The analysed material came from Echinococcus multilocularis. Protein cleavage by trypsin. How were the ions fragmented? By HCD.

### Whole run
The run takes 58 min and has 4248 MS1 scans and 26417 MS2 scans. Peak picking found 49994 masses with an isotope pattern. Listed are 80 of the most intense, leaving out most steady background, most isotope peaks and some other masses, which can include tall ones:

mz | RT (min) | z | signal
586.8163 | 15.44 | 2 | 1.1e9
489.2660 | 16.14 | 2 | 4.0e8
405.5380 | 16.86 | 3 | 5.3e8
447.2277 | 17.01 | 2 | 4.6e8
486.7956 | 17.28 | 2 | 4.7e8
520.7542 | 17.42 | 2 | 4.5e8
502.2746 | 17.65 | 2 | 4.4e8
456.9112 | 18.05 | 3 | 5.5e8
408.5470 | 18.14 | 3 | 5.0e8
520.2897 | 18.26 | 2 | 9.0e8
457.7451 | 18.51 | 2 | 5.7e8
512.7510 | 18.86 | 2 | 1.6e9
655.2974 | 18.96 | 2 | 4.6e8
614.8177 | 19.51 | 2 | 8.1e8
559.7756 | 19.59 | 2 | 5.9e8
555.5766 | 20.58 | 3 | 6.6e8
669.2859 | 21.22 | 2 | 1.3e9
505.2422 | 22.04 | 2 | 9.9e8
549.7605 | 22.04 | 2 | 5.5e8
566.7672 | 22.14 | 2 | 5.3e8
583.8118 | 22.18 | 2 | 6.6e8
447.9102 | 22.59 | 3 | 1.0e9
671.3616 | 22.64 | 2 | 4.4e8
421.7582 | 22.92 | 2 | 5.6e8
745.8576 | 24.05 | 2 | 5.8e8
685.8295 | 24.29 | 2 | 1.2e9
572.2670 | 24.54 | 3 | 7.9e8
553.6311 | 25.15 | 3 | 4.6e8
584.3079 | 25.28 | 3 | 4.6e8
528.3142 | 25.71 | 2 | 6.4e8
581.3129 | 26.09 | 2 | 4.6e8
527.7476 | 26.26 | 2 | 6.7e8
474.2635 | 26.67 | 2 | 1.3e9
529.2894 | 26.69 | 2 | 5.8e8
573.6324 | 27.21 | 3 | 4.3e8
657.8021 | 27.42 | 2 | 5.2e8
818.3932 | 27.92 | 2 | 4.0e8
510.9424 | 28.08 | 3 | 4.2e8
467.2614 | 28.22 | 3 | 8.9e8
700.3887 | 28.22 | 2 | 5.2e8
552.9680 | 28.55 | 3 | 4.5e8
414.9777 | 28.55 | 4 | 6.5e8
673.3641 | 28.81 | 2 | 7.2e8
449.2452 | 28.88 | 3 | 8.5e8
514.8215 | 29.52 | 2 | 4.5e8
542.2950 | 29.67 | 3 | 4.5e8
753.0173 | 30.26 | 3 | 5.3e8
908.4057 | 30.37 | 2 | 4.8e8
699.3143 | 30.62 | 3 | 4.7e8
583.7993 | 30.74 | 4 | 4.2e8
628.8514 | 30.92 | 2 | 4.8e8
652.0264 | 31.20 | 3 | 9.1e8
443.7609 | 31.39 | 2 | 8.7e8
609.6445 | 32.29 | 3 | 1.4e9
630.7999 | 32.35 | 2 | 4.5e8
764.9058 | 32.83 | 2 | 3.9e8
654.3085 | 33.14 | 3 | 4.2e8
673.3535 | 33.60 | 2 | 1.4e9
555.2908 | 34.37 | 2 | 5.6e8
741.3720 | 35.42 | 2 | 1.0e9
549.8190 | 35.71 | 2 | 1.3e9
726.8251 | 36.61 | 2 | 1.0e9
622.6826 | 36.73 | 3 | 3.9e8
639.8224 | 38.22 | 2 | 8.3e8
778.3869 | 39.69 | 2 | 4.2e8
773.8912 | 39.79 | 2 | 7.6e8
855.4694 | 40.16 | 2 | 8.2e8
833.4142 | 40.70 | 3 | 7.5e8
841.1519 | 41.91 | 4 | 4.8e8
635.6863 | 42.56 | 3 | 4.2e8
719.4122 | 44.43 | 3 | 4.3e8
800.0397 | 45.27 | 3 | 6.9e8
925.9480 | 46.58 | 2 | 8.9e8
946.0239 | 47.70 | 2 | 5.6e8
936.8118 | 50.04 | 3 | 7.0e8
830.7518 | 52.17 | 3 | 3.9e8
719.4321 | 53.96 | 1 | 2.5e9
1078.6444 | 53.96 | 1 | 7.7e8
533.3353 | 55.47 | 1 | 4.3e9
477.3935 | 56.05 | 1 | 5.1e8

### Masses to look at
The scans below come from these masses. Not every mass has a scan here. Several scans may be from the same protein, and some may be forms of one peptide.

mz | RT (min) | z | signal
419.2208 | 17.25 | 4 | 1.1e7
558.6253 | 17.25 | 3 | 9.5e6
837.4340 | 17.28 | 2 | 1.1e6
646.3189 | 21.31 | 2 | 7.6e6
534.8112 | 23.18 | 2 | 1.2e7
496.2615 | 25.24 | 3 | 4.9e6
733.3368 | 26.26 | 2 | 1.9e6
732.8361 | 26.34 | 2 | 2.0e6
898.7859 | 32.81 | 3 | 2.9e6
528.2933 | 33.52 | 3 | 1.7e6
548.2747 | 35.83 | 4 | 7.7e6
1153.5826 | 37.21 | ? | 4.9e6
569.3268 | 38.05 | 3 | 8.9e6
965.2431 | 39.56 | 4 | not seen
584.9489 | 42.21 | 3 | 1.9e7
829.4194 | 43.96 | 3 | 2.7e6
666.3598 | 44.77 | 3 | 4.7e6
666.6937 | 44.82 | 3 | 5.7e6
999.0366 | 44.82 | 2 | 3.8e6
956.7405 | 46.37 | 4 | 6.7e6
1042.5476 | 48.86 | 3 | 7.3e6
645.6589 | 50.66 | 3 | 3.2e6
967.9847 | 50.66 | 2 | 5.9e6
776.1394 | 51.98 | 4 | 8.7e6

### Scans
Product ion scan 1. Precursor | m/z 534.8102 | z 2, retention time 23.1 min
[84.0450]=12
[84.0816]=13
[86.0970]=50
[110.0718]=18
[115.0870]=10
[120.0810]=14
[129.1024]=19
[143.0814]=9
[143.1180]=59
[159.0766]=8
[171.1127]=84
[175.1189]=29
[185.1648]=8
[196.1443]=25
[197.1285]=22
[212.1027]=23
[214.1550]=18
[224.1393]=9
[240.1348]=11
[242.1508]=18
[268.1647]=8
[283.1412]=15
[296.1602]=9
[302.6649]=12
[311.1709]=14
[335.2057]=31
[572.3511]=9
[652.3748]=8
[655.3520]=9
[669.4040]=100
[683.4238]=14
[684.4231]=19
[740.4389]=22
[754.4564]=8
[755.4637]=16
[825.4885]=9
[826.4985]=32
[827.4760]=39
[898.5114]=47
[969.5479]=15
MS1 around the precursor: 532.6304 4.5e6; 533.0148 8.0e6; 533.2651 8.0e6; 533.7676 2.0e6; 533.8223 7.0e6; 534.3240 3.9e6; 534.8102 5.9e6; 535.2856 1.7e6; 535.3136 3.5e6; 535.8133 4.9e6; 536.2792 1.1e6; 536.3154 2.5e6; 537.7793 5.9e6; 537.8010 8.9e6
Matched peaks: imm L/I = 86.0970, internal AA-CO = 115.0870, internal AA = 143.0814, a2 = 143.1180, internal AS = 159.0766, b2 = 171.1127, y1 = 175.1189, internal PN = 212.1027, a3 = 214.1550, b3-H2O = 224.1393, b3 = 242.1508, internal APN = 283.1412, b4-H2O = 311.1709, y6++ = 335.2057, y5 = 572.3511, y6-NH3 = 652.3748, y6 = 669.4040, y7 = 740.4389, y8 = 827.4760, y9 = 898.5114, y10 = 969.5479
Leading candidate: VAASAPNGILR
Posterior probability: 99%
Protein: Clathrin heavy chain (EmuJ_000122200, A0A087VZ25)

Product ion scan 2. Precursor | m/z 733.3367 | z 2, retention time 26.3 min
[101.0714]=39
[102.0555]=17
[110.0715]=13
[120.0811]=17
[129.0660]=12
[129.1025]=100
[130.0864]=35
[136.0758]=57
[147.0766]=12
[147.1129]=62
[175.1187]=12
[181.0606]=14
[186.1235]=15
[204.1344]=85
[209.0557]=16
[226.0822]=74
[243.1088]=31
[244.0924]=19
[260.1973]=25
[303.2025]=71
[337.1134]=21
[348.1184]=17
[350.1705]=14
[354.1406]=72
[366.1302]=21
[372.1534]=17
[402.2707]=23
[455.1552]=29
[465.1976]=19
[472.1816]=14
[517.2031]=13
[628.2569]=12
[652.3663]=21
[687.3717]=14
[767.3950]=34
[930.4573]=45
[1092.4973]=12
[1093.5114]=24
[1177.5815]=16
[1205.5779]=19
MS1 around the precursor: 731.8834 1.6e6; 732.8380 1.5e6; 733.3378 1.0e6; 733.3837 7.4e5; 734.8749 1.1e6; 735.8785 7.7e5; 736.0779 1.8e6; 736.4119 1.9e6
Matched peaks: imm Q = 101.0714, a1 = 102.0555, y1-H2O = 129.1025, y1-NH3 = 130.0864, imm Y = 136.0758, y1 = 147.1129, y2-H2O = 186.1235, y2 = 204.1344, b2-H2O = 226.0822, internal NQ = 243.1088, b2 = 244.0924, y3 = 303.2025, internal YDS-H2O = 348.1184, internal SYV = 350.1705, b3-H2O = 354.1406, internal YDS = 366.1302, b3 = 372.1534, y4 = 402.2707, internal DSYV = 465.1976, b4-H2O = 517.2031, y6 = 652.3663, y7 = 767.3950, y8 = 930.4573, y9 = 1093.5114
Leading candidate: ENQYYDSYVVGK with an M+1 precursor
Posterior probability: 99%
Protein: Clathrin heavy chain (EmuJ_000122200, A0A087VZ25)

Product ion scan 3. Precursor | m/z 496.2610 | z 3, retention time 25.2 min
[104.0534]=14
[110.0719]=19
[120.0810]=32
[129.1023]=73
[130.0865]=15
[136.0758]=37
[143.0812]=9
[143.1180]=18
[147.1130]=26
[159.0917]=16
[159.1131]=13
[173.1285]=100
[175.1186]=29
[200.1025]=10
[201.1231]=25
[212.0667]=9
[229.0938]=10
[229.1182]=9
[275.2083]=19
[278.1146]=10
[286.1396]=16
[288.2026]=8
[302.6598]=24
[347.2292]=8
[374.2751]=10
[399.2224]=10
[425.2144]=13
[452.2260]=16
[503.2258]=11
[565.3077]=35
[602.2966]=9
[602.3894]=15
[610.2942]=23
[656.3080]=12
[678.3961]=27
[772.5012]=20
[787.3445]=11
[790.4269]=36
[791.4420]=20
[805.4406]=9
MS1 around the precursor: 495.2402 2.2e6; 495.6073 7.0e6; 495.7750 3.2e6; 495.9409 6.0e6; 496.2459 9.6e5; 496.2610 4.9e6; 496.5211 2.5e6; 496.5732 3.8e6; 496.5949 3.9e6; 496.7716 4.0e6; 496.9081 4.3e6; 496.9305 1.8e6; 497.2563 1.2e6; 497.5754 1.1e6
Matched peaks: imm H = 110.0719, imm Y = 136.0758, y1 = 175.1186, b4 = 425.2144, y3 = 452.2260, y4 = 565.3077, b6 = 610.2942, y5 = 678.3961
Leading candidate: HSSLANAQIINYR
Posterior probability: 90%
Protein: Clathrin heavy chain (EmuJ_000122200, A0A087VZ25)

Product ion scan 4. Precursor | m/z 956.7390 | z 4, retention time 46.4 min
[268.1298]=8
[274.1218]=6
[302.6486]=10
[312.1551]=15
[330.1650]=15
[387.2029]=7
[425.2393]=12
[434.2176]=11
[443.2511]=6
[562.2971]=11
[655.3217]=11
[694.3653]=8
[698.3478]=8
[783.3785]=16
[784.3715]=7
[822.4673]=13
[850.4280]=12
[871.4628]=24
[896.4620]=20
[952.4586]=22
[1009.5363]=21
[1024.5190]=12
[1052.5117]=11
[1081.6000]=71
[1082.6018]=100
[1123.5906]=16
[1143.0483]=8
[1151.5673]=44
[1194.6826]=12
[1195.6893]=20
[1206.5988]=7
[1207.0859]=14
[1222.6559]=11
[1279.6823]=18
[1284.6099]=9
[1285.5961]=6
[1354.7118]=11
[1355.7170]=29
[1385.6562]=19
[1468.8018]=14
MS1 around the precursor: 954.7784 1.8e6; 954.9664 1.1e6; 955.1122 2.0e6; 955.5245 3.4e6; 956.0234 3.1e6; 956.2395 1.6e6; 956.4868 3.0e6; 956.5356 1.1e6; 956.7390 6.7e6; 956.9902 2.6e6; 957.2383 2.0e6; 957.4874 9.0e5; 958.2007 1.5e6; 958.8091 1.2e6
Matched peaks: internal IC[+57.0215] = 274.1218, y3 = 434.2176, b9++ = 562.2971, b5 = 655.3217, y5 = 694.3653, b6 = 783.3785, y6 = 822.4673, b7 = 896.4620, y16++ = 952.4586, b8 = 1009.5363, y8 = 1024.5190, y18++ = 1052.5117, b9 = 1123.5906, y20-NH3++ = 1143.0483, y20++ = 1151.5673, y21-H2O++ = 1206.5988, y21-NH3++ = 1207.0859, b10 = 1222.6559, b11 = 1279.6823, y10 = 1284.6099, y11 = 1385.6562
Leading candidate: FQEHLQLLNVGIQPTSIGFNSLTMESDKFIC[+57.0215]VR with an M+2 precursor
Posterior probability: 95%
Protein: Clathrin heavy chain (EmuJ_000122200, A0A087VZ25)

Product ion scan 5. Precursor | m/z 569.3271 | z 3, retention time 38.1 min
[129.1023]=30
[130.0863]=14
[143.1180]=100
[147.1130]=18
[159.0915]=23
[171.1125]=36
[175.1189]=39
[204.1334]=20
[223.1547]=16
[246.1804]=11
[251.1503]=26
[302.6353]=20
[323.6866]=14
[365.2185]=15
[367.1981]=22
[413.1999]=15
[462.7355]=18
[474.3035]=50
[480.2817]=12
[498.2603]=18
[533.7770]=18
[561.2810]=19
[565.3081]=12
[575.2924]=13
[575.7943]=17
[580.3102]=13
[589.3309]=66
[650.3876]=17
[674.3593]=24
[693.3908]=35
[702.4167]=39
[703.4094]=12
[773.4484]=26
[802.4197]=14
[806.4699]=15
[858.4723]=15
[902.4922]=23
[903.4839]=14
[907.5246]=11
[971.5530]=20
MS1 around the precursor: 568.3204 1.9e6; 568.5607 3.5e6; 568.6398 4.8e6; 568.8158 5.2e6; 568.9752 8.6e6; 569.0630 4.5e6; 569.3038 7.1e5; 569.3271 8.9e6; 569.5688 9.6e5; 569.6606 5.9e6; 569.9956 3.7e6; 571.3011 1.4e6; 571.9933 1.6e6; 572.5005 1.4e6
Matched peaks: y1-H2O = 129.1023, y1-NH3 = 130.0863, a2 = 143.1180, y1 = 147.1130, imm W = 159.0915, b2 = 171.1125, y2 = 246.1804, b4-NH3 = 367.1981, b12++ = 674.3593, y7 = 858.4723, y8 = 971.5530
Leading candidate: AVVNTHLLSPEWLVK
Posterior probability: 90%
Protein: Clathrin heavy chain (EmuJ_000122200, A0A087VZ25)
Probably mixed in: ATHPPGLQEAIDSLVR, 3+, precursor 568.64. Ions: y1 = 175.1189, y4 = 474.3035, b6 = 561.2810, y5 = 589.3309, y6 = 702.4167, y7 = 773.4484, b8 = 802.4197, y8 = 902.4922

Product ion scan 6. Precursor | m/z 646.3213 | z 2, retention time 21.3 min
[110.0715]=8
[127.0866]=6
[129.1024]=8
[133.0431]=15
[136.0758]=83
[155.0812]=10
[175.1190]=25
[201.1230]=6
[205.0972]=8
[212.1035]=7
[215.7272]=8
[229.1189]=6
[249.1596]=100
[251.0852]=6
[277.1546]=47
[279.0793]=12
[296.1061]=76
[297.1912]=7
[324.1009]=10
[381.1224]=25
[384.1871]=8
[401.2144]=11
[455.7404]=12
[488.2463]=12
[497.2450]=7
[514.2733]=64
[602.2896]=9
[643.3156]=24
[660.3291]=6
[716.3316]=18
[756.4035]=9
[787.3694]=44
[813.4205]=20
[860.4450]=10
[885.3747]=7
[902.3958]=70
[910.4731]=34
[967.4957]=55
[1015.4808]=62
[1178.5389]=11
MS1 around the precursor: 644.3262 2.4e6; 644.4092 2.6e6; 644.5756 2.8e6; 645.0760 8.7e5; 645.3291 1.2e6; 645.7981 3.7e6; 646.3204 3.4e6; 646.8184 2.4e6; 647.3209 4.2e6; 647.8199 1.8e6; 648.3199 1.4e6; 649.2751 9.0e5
Matched peaks: imm Y = 136.0758, y1 = 175.1190, internal ID-CO = 201.1230, internal ID = 229.1189, a2 = 249.1596, b2 = 277.1546, y3-NH3 = 384.1871, y3 = 401.2144, y4 = 488.2463, y5 = 602.2896, y6 = 716.3316, y7 = 787.3694, y8-NH3 = 885.3747, y8 = 902.3958, y9 = 1015.4808, y10 = 1178.5389
Leading candidate: IYIDANNSPER
Posterior probability: 90%
Protein: Clathrin heavy chain (EmuJ_000122200, A0A087VZ25)
Probably mixed in: C[+57.0215]YGPGLEPNGAR, 2+, precursor 645.80. Ions: b2 = 324.1009, b3 = 381.1224, y5 = 514.2733, y6 = 643.3156, y7 = 756.4035, y8 = 813.4205, y9 = 910.4731, y10 = 967.4957

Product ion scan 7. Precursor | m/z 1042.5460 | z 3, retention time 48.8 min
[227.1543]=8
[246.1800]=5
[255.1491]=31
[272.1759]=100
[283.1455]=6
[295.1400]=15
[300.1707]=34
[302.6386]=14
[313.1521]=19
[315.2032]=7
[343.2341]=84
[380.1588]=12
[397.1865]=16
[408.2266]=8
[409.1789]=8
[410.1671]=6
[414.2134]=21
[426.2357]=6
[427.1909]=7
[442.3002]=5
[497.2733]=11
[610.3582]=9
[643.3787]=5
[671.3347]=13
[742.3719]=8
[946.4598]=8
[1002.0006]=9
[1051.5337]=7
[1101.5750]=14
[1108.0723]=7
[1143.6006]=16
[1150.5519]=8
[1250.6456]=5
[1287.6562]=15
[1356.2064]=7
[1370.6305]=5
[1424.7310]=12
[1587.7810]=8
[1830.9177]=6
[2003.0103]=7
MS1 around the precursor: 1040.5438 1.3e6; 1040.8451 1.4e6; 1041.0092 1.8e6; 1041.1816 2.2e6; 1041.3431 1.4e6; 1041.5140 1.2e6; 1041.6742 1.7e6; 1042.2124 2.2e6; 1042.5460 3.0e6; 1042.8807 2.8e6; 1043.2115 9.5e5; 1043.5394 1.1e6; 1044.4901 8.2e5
Matched peaks: y2 = 246.1800, a2 = 272.1759, internal PNT-H2O = 295.1400, b2 = 300.1707, internal PNT = 313.1521, y3 = 343.2341, b3-NH3 = 397.1865, b3 = 414.2134, internal PNTI = 426.2357, internal NPNT = 427.1909, y4 = 442.3002, internal PNTIA = 497.2733, internal PNTIAL = 610.3582, y6 = 643.3787, y18++ = 1002.0006, y19++ = 1051.5337, y10 = 1101.5750, y20++ = 1108.0723, y21++ = 1143.6006, y23++ = 1250.6456, y11 = 1287.6562, y25++ = 1356.2064, y12 = 1424.7310, y13 = 1587.7810, y16 = 1830.9177, y18 = 2003.0103
Leading candidate: WINPNTIALVTAGSVYHWSIEENSVPVK with an M+1 precursor
Posterior probability: 99%
Protein: Clathrin heavy chain (EmuJ_000122200, A0A087VZ25)

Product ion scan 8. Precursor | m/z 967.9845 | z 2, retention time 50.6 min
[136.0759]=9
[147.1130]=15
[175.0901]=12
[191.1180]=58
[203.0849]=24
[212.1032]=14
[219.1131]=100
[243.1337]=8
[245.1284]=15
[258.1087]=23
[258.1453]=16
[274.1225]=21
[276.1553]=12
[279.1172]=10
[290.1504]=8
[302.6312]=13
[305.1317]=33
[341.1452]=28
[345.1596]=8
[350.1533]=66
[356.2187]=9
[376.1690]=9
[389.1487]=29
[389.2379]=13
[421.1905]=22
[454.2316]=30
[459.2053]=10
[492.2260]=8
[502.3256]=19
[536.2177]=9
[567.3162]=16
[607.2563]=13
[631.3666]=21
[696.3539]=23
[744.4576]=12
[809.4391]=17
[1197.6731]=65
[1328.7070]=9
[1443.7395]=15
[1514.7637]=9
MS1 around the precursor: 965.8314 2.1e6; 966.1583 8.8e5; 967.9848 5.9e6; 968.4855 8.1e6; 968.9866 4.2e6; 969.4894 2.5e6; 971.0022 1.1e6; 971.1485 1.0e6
Matched peaks: y1 = 147.1130, internal MA-CO = 175.0901, a2 = 191.1180, internal MA = 203.0849, internal PN = 212.1032, b2 = 219.1131, internal EL = 243.1337, internal AAD = 258.1087, y2-H2O = 258.1453, internal MAA = 274.1225, y2 = 276.1553, internal FM = 279.1172, internal PNE = 341.1452, b3 = 350.1533, internal ELI = 356.2187, internal MAAD = 389.1487, y3 = 389.2379, b4 = 421.1905, internal PNEL = 454.2316, b5 = 492.2260, y4 = 502.3256, internal PNELI = 567.3162, b6 = 607.2563, y5 = 631.3666, internal PNELIE = 696.3539, y6 = 744.4576, y10 = 1197.6731, y11 = 1328.7070, y12 = 1443.7395, y13 = 1514.7637
Leading candidate: AFMAADMPNELIELLEK
Posterior probability: 99%
Protein: Clathrin heavy chain (EmuJ_000122200, A0A087VZ25)

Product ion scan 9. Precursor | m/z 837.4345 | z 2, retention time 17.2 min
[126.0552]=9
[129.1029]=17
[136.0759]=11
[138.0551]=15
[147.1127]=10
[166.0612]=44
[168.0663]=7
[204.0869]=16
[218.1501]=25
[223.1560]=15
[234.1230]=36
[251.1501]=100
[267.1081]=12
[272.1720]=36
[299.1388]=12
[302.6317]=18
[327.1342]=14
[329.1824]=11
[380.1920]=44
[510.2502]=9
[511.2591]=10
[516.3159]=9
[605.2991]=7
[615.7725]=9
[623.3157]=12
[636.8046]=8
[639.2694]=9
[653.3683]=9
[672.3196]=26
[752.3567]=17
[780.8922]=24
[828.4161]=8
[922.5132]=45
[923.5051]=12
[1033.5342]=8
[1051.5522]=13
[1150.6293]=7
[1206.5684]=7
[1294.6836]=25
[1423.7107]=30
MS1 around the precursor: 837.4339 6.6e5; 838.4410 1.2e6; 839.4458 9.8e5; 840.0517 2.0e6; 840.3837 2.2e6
Matched peaks: y1-H2O = 129.1029, y1 = 147.1127, y2 = 218.1501, a2 = 223.1560, b2 = 251.1501, internal HE = 267.1081, b3 = 380.1920, b10++ = 511.2591, y5 = 516.3159, b6-H2O = 605.2991, b6 = 623.3157, b12++ = 636.8046, y6 = 653.3683, b13++ = 672.3196, b7 = 752.3567, y15++ = 780.8922, p-H2O++ = 828.4161, y9 = 922.5132, y10-H2O = 1033.5342, y10 = 1051.5522, y11 = 1150.6293, y13 = 1294.6836, y14 = 1423.7107
Leading candidate: IHEGSVEPATHNALAK
Posterior probability: 99%
Protein: Clathrin heavy chain (EmuJ_000122200, A0A087VZ25)

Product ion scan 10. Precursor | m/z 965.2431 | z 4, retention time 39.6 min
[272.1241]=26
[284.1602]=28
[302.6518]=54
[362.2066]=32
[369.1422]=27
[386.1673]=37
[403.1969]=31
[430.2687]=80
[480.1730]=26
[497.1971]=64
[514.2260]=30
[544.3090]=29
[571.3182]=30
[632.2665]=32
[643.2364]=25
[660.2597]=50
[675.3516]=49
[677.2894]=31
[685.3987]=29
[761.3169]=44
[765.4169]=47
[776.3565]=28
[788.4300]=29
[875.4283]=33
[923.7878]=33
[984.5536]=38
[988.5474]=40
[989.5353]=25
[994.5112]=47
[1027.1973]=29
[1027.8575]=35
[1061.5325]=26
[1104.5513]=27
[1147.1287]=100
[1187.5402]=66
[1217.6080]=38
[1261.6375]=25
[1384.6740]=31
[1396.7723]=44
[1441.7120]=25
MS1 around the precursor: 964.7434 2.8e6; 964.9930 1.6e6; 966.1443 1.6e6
Matched peaks: b3 = 272.1241, internal PVS = 284.1602, internal YVV = 362.2066, b4-NH3 = 369.1422, b4 = 386.1673, y4 = 430.2687, b5-NH3 = 497.1971, b5 = 514.2260, y5 = 544.3090, b6-NH3 = 660.2597, y6 = 675.3516, b6 = 677.2894, b7 = 776.3565, y7 = 788.4300, b8 = 875.4283, y18++ = 984.5536, y9 = 988.5474, y28+++ = 1027.1973, b30+++ = 1104.5513, y21++ = 1147.1287, y23++ = 1261.6375, y25++ = 1384.6740
Leading candidate: VGDNQYVVVIDMNDPNNPTKRPITADSIIMNPVSK with an M+3 precursor
Posterior probability: 85%
Also possible: something else - 15%
Protein: Clathrin heavy chain (EmuJ_000122200, A0A087VZ25)

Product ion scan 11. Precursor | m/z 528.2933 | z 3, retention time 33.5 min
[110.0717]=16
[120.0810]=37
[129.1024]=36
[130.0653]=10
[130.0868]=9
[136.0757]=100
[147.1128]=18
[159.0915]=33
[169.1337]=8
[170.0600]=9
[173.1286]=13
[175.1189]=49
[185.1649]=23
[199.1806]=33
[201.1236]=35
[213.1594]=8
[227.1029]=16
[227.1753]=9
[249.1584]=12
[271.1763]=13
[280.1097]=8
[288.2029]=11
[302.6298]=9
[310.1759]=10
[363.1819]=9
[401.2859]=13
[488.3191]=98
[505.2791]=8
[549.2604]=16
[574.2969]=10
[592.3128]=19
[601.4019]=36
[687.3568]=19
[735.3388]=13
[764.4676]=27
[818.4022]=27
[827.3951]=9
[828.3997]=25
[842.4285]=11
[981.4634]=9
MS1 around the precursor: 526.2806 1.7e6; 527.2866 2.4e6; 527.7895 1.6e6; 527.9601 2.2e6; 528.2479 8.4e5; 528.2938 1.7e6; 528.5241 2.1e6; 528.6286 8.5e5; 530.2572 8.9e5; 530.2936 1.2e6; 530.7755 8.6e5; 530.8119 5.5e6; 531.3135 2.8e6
Matched peaks: imm Y = 136.0757, internal IS-CO = 173.1286, y1 = 175.1189, internal LL-CO = 199.1806, internal IS = 201.1236, internal PE = 227.1029, internal LL = 227.1753, y2-NH3 = 271.1763, y2 = 288.2029, y3 = 401.2859, y4 = 488.3191, b4 = 505.2791, b5-H2O = 574.2969, b5 = 592.3128, y5 = 601.4019, y6 = 764.4676, b7 = 818.4022, b8 = 981.4634
Leading candidate: KVNYSPEYISLLR with an M+1 precursor
Posterior probability: 99%
Protein: Clathrin heavy chain (EmuJ_000122200, A0A087VZ25)

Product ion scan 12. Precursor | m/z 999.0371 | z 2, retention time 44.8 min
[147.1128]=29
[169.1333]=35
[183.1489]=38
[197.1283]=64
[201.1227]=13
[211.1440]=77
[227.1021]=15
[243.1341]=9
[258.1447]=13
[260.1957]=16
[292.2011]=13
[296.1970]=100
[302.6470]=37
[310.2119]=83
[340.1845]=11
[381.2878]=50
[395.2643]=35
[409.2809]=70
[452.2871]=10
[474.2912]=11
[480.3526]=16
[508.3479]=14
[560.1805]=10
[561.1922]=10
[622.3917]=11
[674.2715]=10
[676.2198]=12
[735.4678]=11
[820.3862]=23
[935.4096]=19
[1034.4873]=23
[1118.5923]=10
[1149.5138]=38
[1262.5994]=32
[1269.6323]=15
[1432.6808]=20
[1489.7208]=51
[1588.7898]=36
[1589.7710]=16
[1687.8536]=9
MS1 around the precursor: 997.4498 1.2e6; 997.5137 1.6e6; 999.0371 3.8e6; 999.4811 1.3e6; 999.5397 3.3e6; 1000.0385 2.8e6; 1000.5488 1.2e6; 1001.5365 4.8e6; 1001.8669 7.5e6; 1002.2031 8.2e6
Matched peaks: y1 = 147.1128, internal PV-CO = 169.1333, a2 = 183.1489, internal PV = 197.1283, b2 = 211.1440, y2 = 260.1957, b3-H2O = 292.2011, internal PVV = 296.1970, b3 = 310.2119, a4 = 381.2878, internal PVVV = 395.2643, b4 = 409.2809, internal PVVVG = 452.2871, y4 = 474.2912, a5 = 480.3526, b5 = 508.3479, b7 = 622.3917, b8 = 735.4678, y7 = 820.3862, y8 = 935.4096, y9 = 1034.4873, y10 = 1149.5138, y11 = 1262.5994, y14 = 1489.7208, y15 = 1588.7898, y16 = 1687.8536
Leading candidate: LPVVVGGLLDVDC[+57.0215]ADDVIK
Posterior probability: 99%
Protein: Clathrin heavy chain (EmuJ_000122200, A0A087VZ25)

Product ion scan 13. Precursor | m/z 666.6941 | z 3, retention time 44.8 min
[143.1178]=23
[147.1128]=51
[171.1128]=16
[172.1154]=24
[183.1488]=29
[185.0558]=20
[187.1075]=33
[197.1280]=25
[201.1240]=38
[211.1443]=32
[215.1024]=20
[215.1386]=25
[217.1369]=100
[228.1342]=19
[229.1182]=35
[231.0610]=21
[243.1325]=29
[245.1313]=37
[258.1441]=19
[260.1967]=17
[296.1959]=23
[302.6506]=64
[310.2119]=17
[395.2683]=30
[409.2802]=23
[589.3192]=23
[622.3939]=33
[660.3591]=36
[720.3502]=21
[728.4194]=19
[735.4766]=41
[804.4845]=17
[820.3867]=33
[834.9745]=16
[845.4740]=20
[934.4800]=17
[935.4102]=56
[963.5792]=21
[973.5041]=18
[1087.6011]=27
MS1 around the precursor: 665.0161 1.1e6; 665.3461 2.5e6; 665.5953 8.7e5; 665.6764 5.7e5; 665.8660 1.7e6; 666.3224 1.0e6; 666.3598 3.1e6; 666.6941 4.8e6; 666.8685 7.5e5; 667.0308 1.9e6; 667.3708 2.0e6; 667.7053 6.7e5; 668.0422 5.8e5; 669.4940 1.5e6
Matched peaks: y1 = 147.1128, a2 = 183.1488, b2 = 211.1443, internal GGL = 228.1342, y2 = 260.1967, internal PVV = 296.1959, b3 = 310.2119, internal PVVV = 395.2683, b4 = 409.2802, y5 = 589.3192, b7 = 622.3939, y6 = 660.3591, b8 = 735.4766, y7 = 820.3867, y8 = 935.4102, b10 = 963.5792
Leading candidate: LPVVVGGLLDVDC[+57.0215]ADDVIK with an M+1 precursor
Posterior probability: 99%
Protein: Clathrin heavy chain (EmuJ_000122200, A0A087VZ25)

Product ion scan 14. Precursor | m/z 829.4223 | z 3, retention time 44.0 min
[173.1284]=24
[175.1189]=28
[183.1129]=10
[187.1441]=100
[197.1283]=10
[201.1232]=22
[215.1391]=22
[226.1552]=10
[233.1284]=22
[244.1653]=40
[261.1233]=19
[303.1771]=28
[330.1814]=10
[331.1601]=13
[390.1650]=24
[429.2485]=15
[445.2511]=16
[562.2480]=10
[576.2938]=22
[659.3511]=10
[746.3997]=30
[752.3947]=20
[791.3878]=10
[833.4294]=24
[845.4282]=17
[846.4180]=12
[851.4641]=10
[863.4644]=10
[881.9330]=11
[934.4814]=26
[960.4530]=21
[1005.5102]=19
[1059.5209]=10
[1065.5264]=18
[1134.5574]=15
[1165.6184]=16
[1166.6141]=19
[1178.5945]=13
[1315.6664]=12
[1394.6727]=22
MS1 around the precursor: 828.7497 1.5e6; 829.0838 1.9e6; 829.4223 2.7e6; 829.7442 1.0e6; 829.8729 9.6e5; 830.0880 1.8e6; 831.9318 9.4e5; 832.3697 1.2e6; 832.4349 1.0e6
Matched peaks: y1 = 175.1189, internal PYE = 390.1650, y4 = 445.2511, internal PYEAT = 562.2480, y5 = 576.2938, y7 = 746.3997, b7 = 791.3878, y8 = 833.4294, y9 = 934.4814, y10 = 1005.5102, y11 = 1134.5574, y13 = 1394.6727
Leading candidate: VSNETIFVTVPYEATSGIMGVNR with an M+2 precursor
Posterior probability: 90%
Protein: Clathrin heavy chain (EmuJ_000122200, A0A087VZ25)

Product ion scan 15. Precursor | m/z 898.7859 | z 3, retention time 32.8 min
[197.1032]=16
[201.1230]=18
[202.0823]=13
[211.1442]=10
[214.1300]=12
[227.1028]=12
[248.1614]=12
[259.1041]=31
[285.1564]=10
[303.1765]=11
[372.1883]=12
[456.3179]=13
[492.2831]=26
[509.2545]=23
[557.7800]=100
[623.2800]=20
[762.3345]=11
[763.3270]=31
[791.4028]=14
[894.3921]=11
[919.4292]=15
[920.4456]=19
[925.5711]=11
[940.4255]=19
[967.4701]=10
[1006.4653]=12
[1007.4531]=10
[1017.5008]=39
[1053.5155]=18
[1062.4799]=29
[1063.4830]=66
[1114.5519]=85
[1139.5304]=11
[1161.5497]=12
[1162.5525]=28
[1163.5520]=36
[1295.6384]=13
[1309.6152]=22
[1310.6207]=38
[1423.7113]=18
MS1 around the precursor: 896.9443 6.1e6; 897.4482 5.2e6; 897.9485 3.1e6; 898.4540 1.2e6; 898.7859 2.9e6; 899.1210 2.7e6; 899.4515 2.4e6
Matched peaks: b2 = 201.1230, internal PE = 227.1028, y2 = 248.1614, internal VGQ = 285.1564, y4 = 492.2831, y9++ = 509.2545, y10++ = 557.7800, internal PPEGNQ = 623.2800, y7 = 791.4028, y8 = 920.4456, b8 = 940.4255, y9 = 1017.5008, b9 = 1053.5155, y10 = 1114.5519, b11 = 1295.6384
Leading candidate: TVQSC[+57.0215]NLHIIEVGQPPEGNQPFTK with an M+1 precursor
Posterior probability: 90%
Protein: Clathrin heavy chain (EmuJ_000122200, A0A087VZ25)

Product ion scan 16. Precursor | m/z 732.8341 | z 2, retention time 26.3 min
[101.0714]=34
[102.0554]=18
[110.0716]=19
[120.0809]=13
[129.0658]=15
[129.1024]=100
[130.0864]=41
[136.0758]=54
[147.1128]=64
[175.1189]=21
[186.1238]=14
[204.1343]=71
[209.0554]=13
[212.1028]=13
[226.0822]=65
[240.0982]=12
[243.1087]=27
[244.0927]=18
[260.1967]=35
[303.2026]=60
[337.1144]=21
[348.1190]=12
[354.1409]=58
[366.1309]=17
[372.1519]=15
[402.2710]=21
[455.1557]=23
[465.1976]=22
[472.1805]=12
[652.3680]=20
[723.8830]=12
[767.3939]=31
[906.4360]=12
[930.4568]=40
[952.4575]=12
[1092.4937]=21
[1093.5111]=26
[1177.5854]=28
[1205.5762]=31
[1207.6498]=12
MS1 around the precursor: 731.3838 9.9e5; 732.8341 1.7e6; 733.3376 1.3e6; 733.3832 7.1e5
Matched peaks: imm Q = 101.0714, a1 = 102.0554, y1-H2O = 129.1024, y1-NH3 = 130.0864, imm Y = 136.0758, y1 = 147.1128, y2-H2O = 186.1238, y2 = 204.1343, b2-H2O = 226.0822, internal NQ = 243.1087, b2 = 244.0927, y3 = 303.2026, internal YDS-H2O = 348.1190, b3-H2O = 354.1409, internal YDS = 366.1309, b3 = 372.1519, y4 = 402.2710, internal DSYV = 465.1976, y6 = 652.3680, y7 = 767.3939, y8 = 930.4568, y9 = 1093.5111
Leading candidate: ENQYYDSYVVGK
Posterior probability: 99%
Protein: Clathrin heavy chain (EmuJ_000122200, A0A087VZ25)

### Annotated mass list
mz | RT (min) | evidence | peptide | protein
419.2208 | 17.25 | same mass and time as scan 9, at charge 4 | IHEGSVEPATHNALAK | Clathrin heavy chain (A0A087VZ25)
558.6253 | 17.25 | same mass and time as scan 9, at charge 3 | IHEGSVEPATHNALAK | Clathrin heavy chain (A0A087VZ25)
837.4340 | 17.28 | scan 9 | IHEGSVEPATHNALAK | Clathrin heavy chain (A0A087VZ25)
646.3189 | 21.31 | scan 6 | IYIDANNSPER | Clathrin heavy chain (A0A087VZ25)
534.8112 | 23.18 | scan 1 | VAASAPNGILR | Clathrin heavy chain (A0A087VZ25)
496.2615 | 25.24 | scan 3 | HSSLANAQIINYR | Clathrin heavy chain (A0A087VZ25)
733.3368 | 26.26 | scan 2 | ENQYYDSYVVGK with an M+1 precursor | Clathrin heavy chain (A0A087VZ25)
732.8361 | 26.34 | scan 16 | ENQYYDSYVVGK | Clathrin heavy chain (A0A087VZ25)
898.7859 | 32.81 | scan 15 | TVQSC[+57.0215]NLHIIEVGQPPEGNQPFTK with an M+1 precursor | Clathrin heavy chain (A0A087VZ25)
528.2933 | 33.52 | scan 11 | KVNYSPEYISLLR with an M+1 precursor | Clathrin heavy chain (A0A087VZ25)
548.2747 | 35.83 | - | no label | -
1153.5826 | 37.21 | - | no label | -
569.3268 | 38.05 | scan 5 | AVVNTHLLSPEWLVK | Clathrin heavy chain (A0A087VZ25)
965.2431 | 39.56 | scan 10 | VGDNQYVVVIDMNDPNNPTKRPITADSIIMNPVSK with an M+3 precursor | Clathrin heavy chain (A0A087VZ25)
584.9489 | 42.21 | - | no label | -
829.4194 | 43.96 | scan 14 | VSNETIFVTVPYEATSGIMGVNR with an M+2 precursor | Clathrin heavy chain (A0A087VZ25)
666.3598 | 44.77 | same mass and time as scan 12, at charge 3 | LPVVVGGLLDVDC[+57.0215]ADDVIK | Clathrin heavy chain (A0A087VZ25)
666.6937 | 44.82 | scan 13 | LPVVVGGLLDVDC[+57.0215]ADDVIK with an M+1 precursor | Clathrin heavy chain (A0A087VZ25)
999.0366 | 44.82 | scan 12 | LPVVVGGLLDVDC[+57.0215]ADDVIK | Clathrin heavy chain (A0A087VZ25)
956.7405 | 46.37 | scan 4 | FQEHLQLLNVGIQPTSIGFNSLTMESDKFIC[+57.0215]VR with an M+2 precursor | Clathrin heavy chain (A0A087VZ25)
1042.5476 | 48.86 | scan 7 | WINPNTIALVTAGSVYHWSIEENSVPVK with an M+1 precursor | Clathrin heavy chain (A0A087VZ25)
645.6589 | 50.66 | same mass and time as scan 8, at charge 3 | AFMAADMPNELIELLEK | Clathrin heavy chain (A0A087VZ25)
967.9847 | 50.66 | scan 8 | AFMAADMPNELIELLEK | Clathrin heavy chain (A0A087VZ25)
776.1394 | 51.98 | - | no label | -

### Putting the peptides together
- Scans 1, 2, 3, 4, 5, 6, 7, 8, 9, 10, 11, 12, 13, 14, 15 and 16: 14 peptides of Clathrin heavy chain (EmuJ_000122200, A0A087VZ25). These scans cover residues 9-41, 44-78, 113-140, 145-157, 222-245, 298-320, 383-393, 507-519, 639-653, 812-830, 866-892, 896-907 and 994-1010 of its 1680 residues.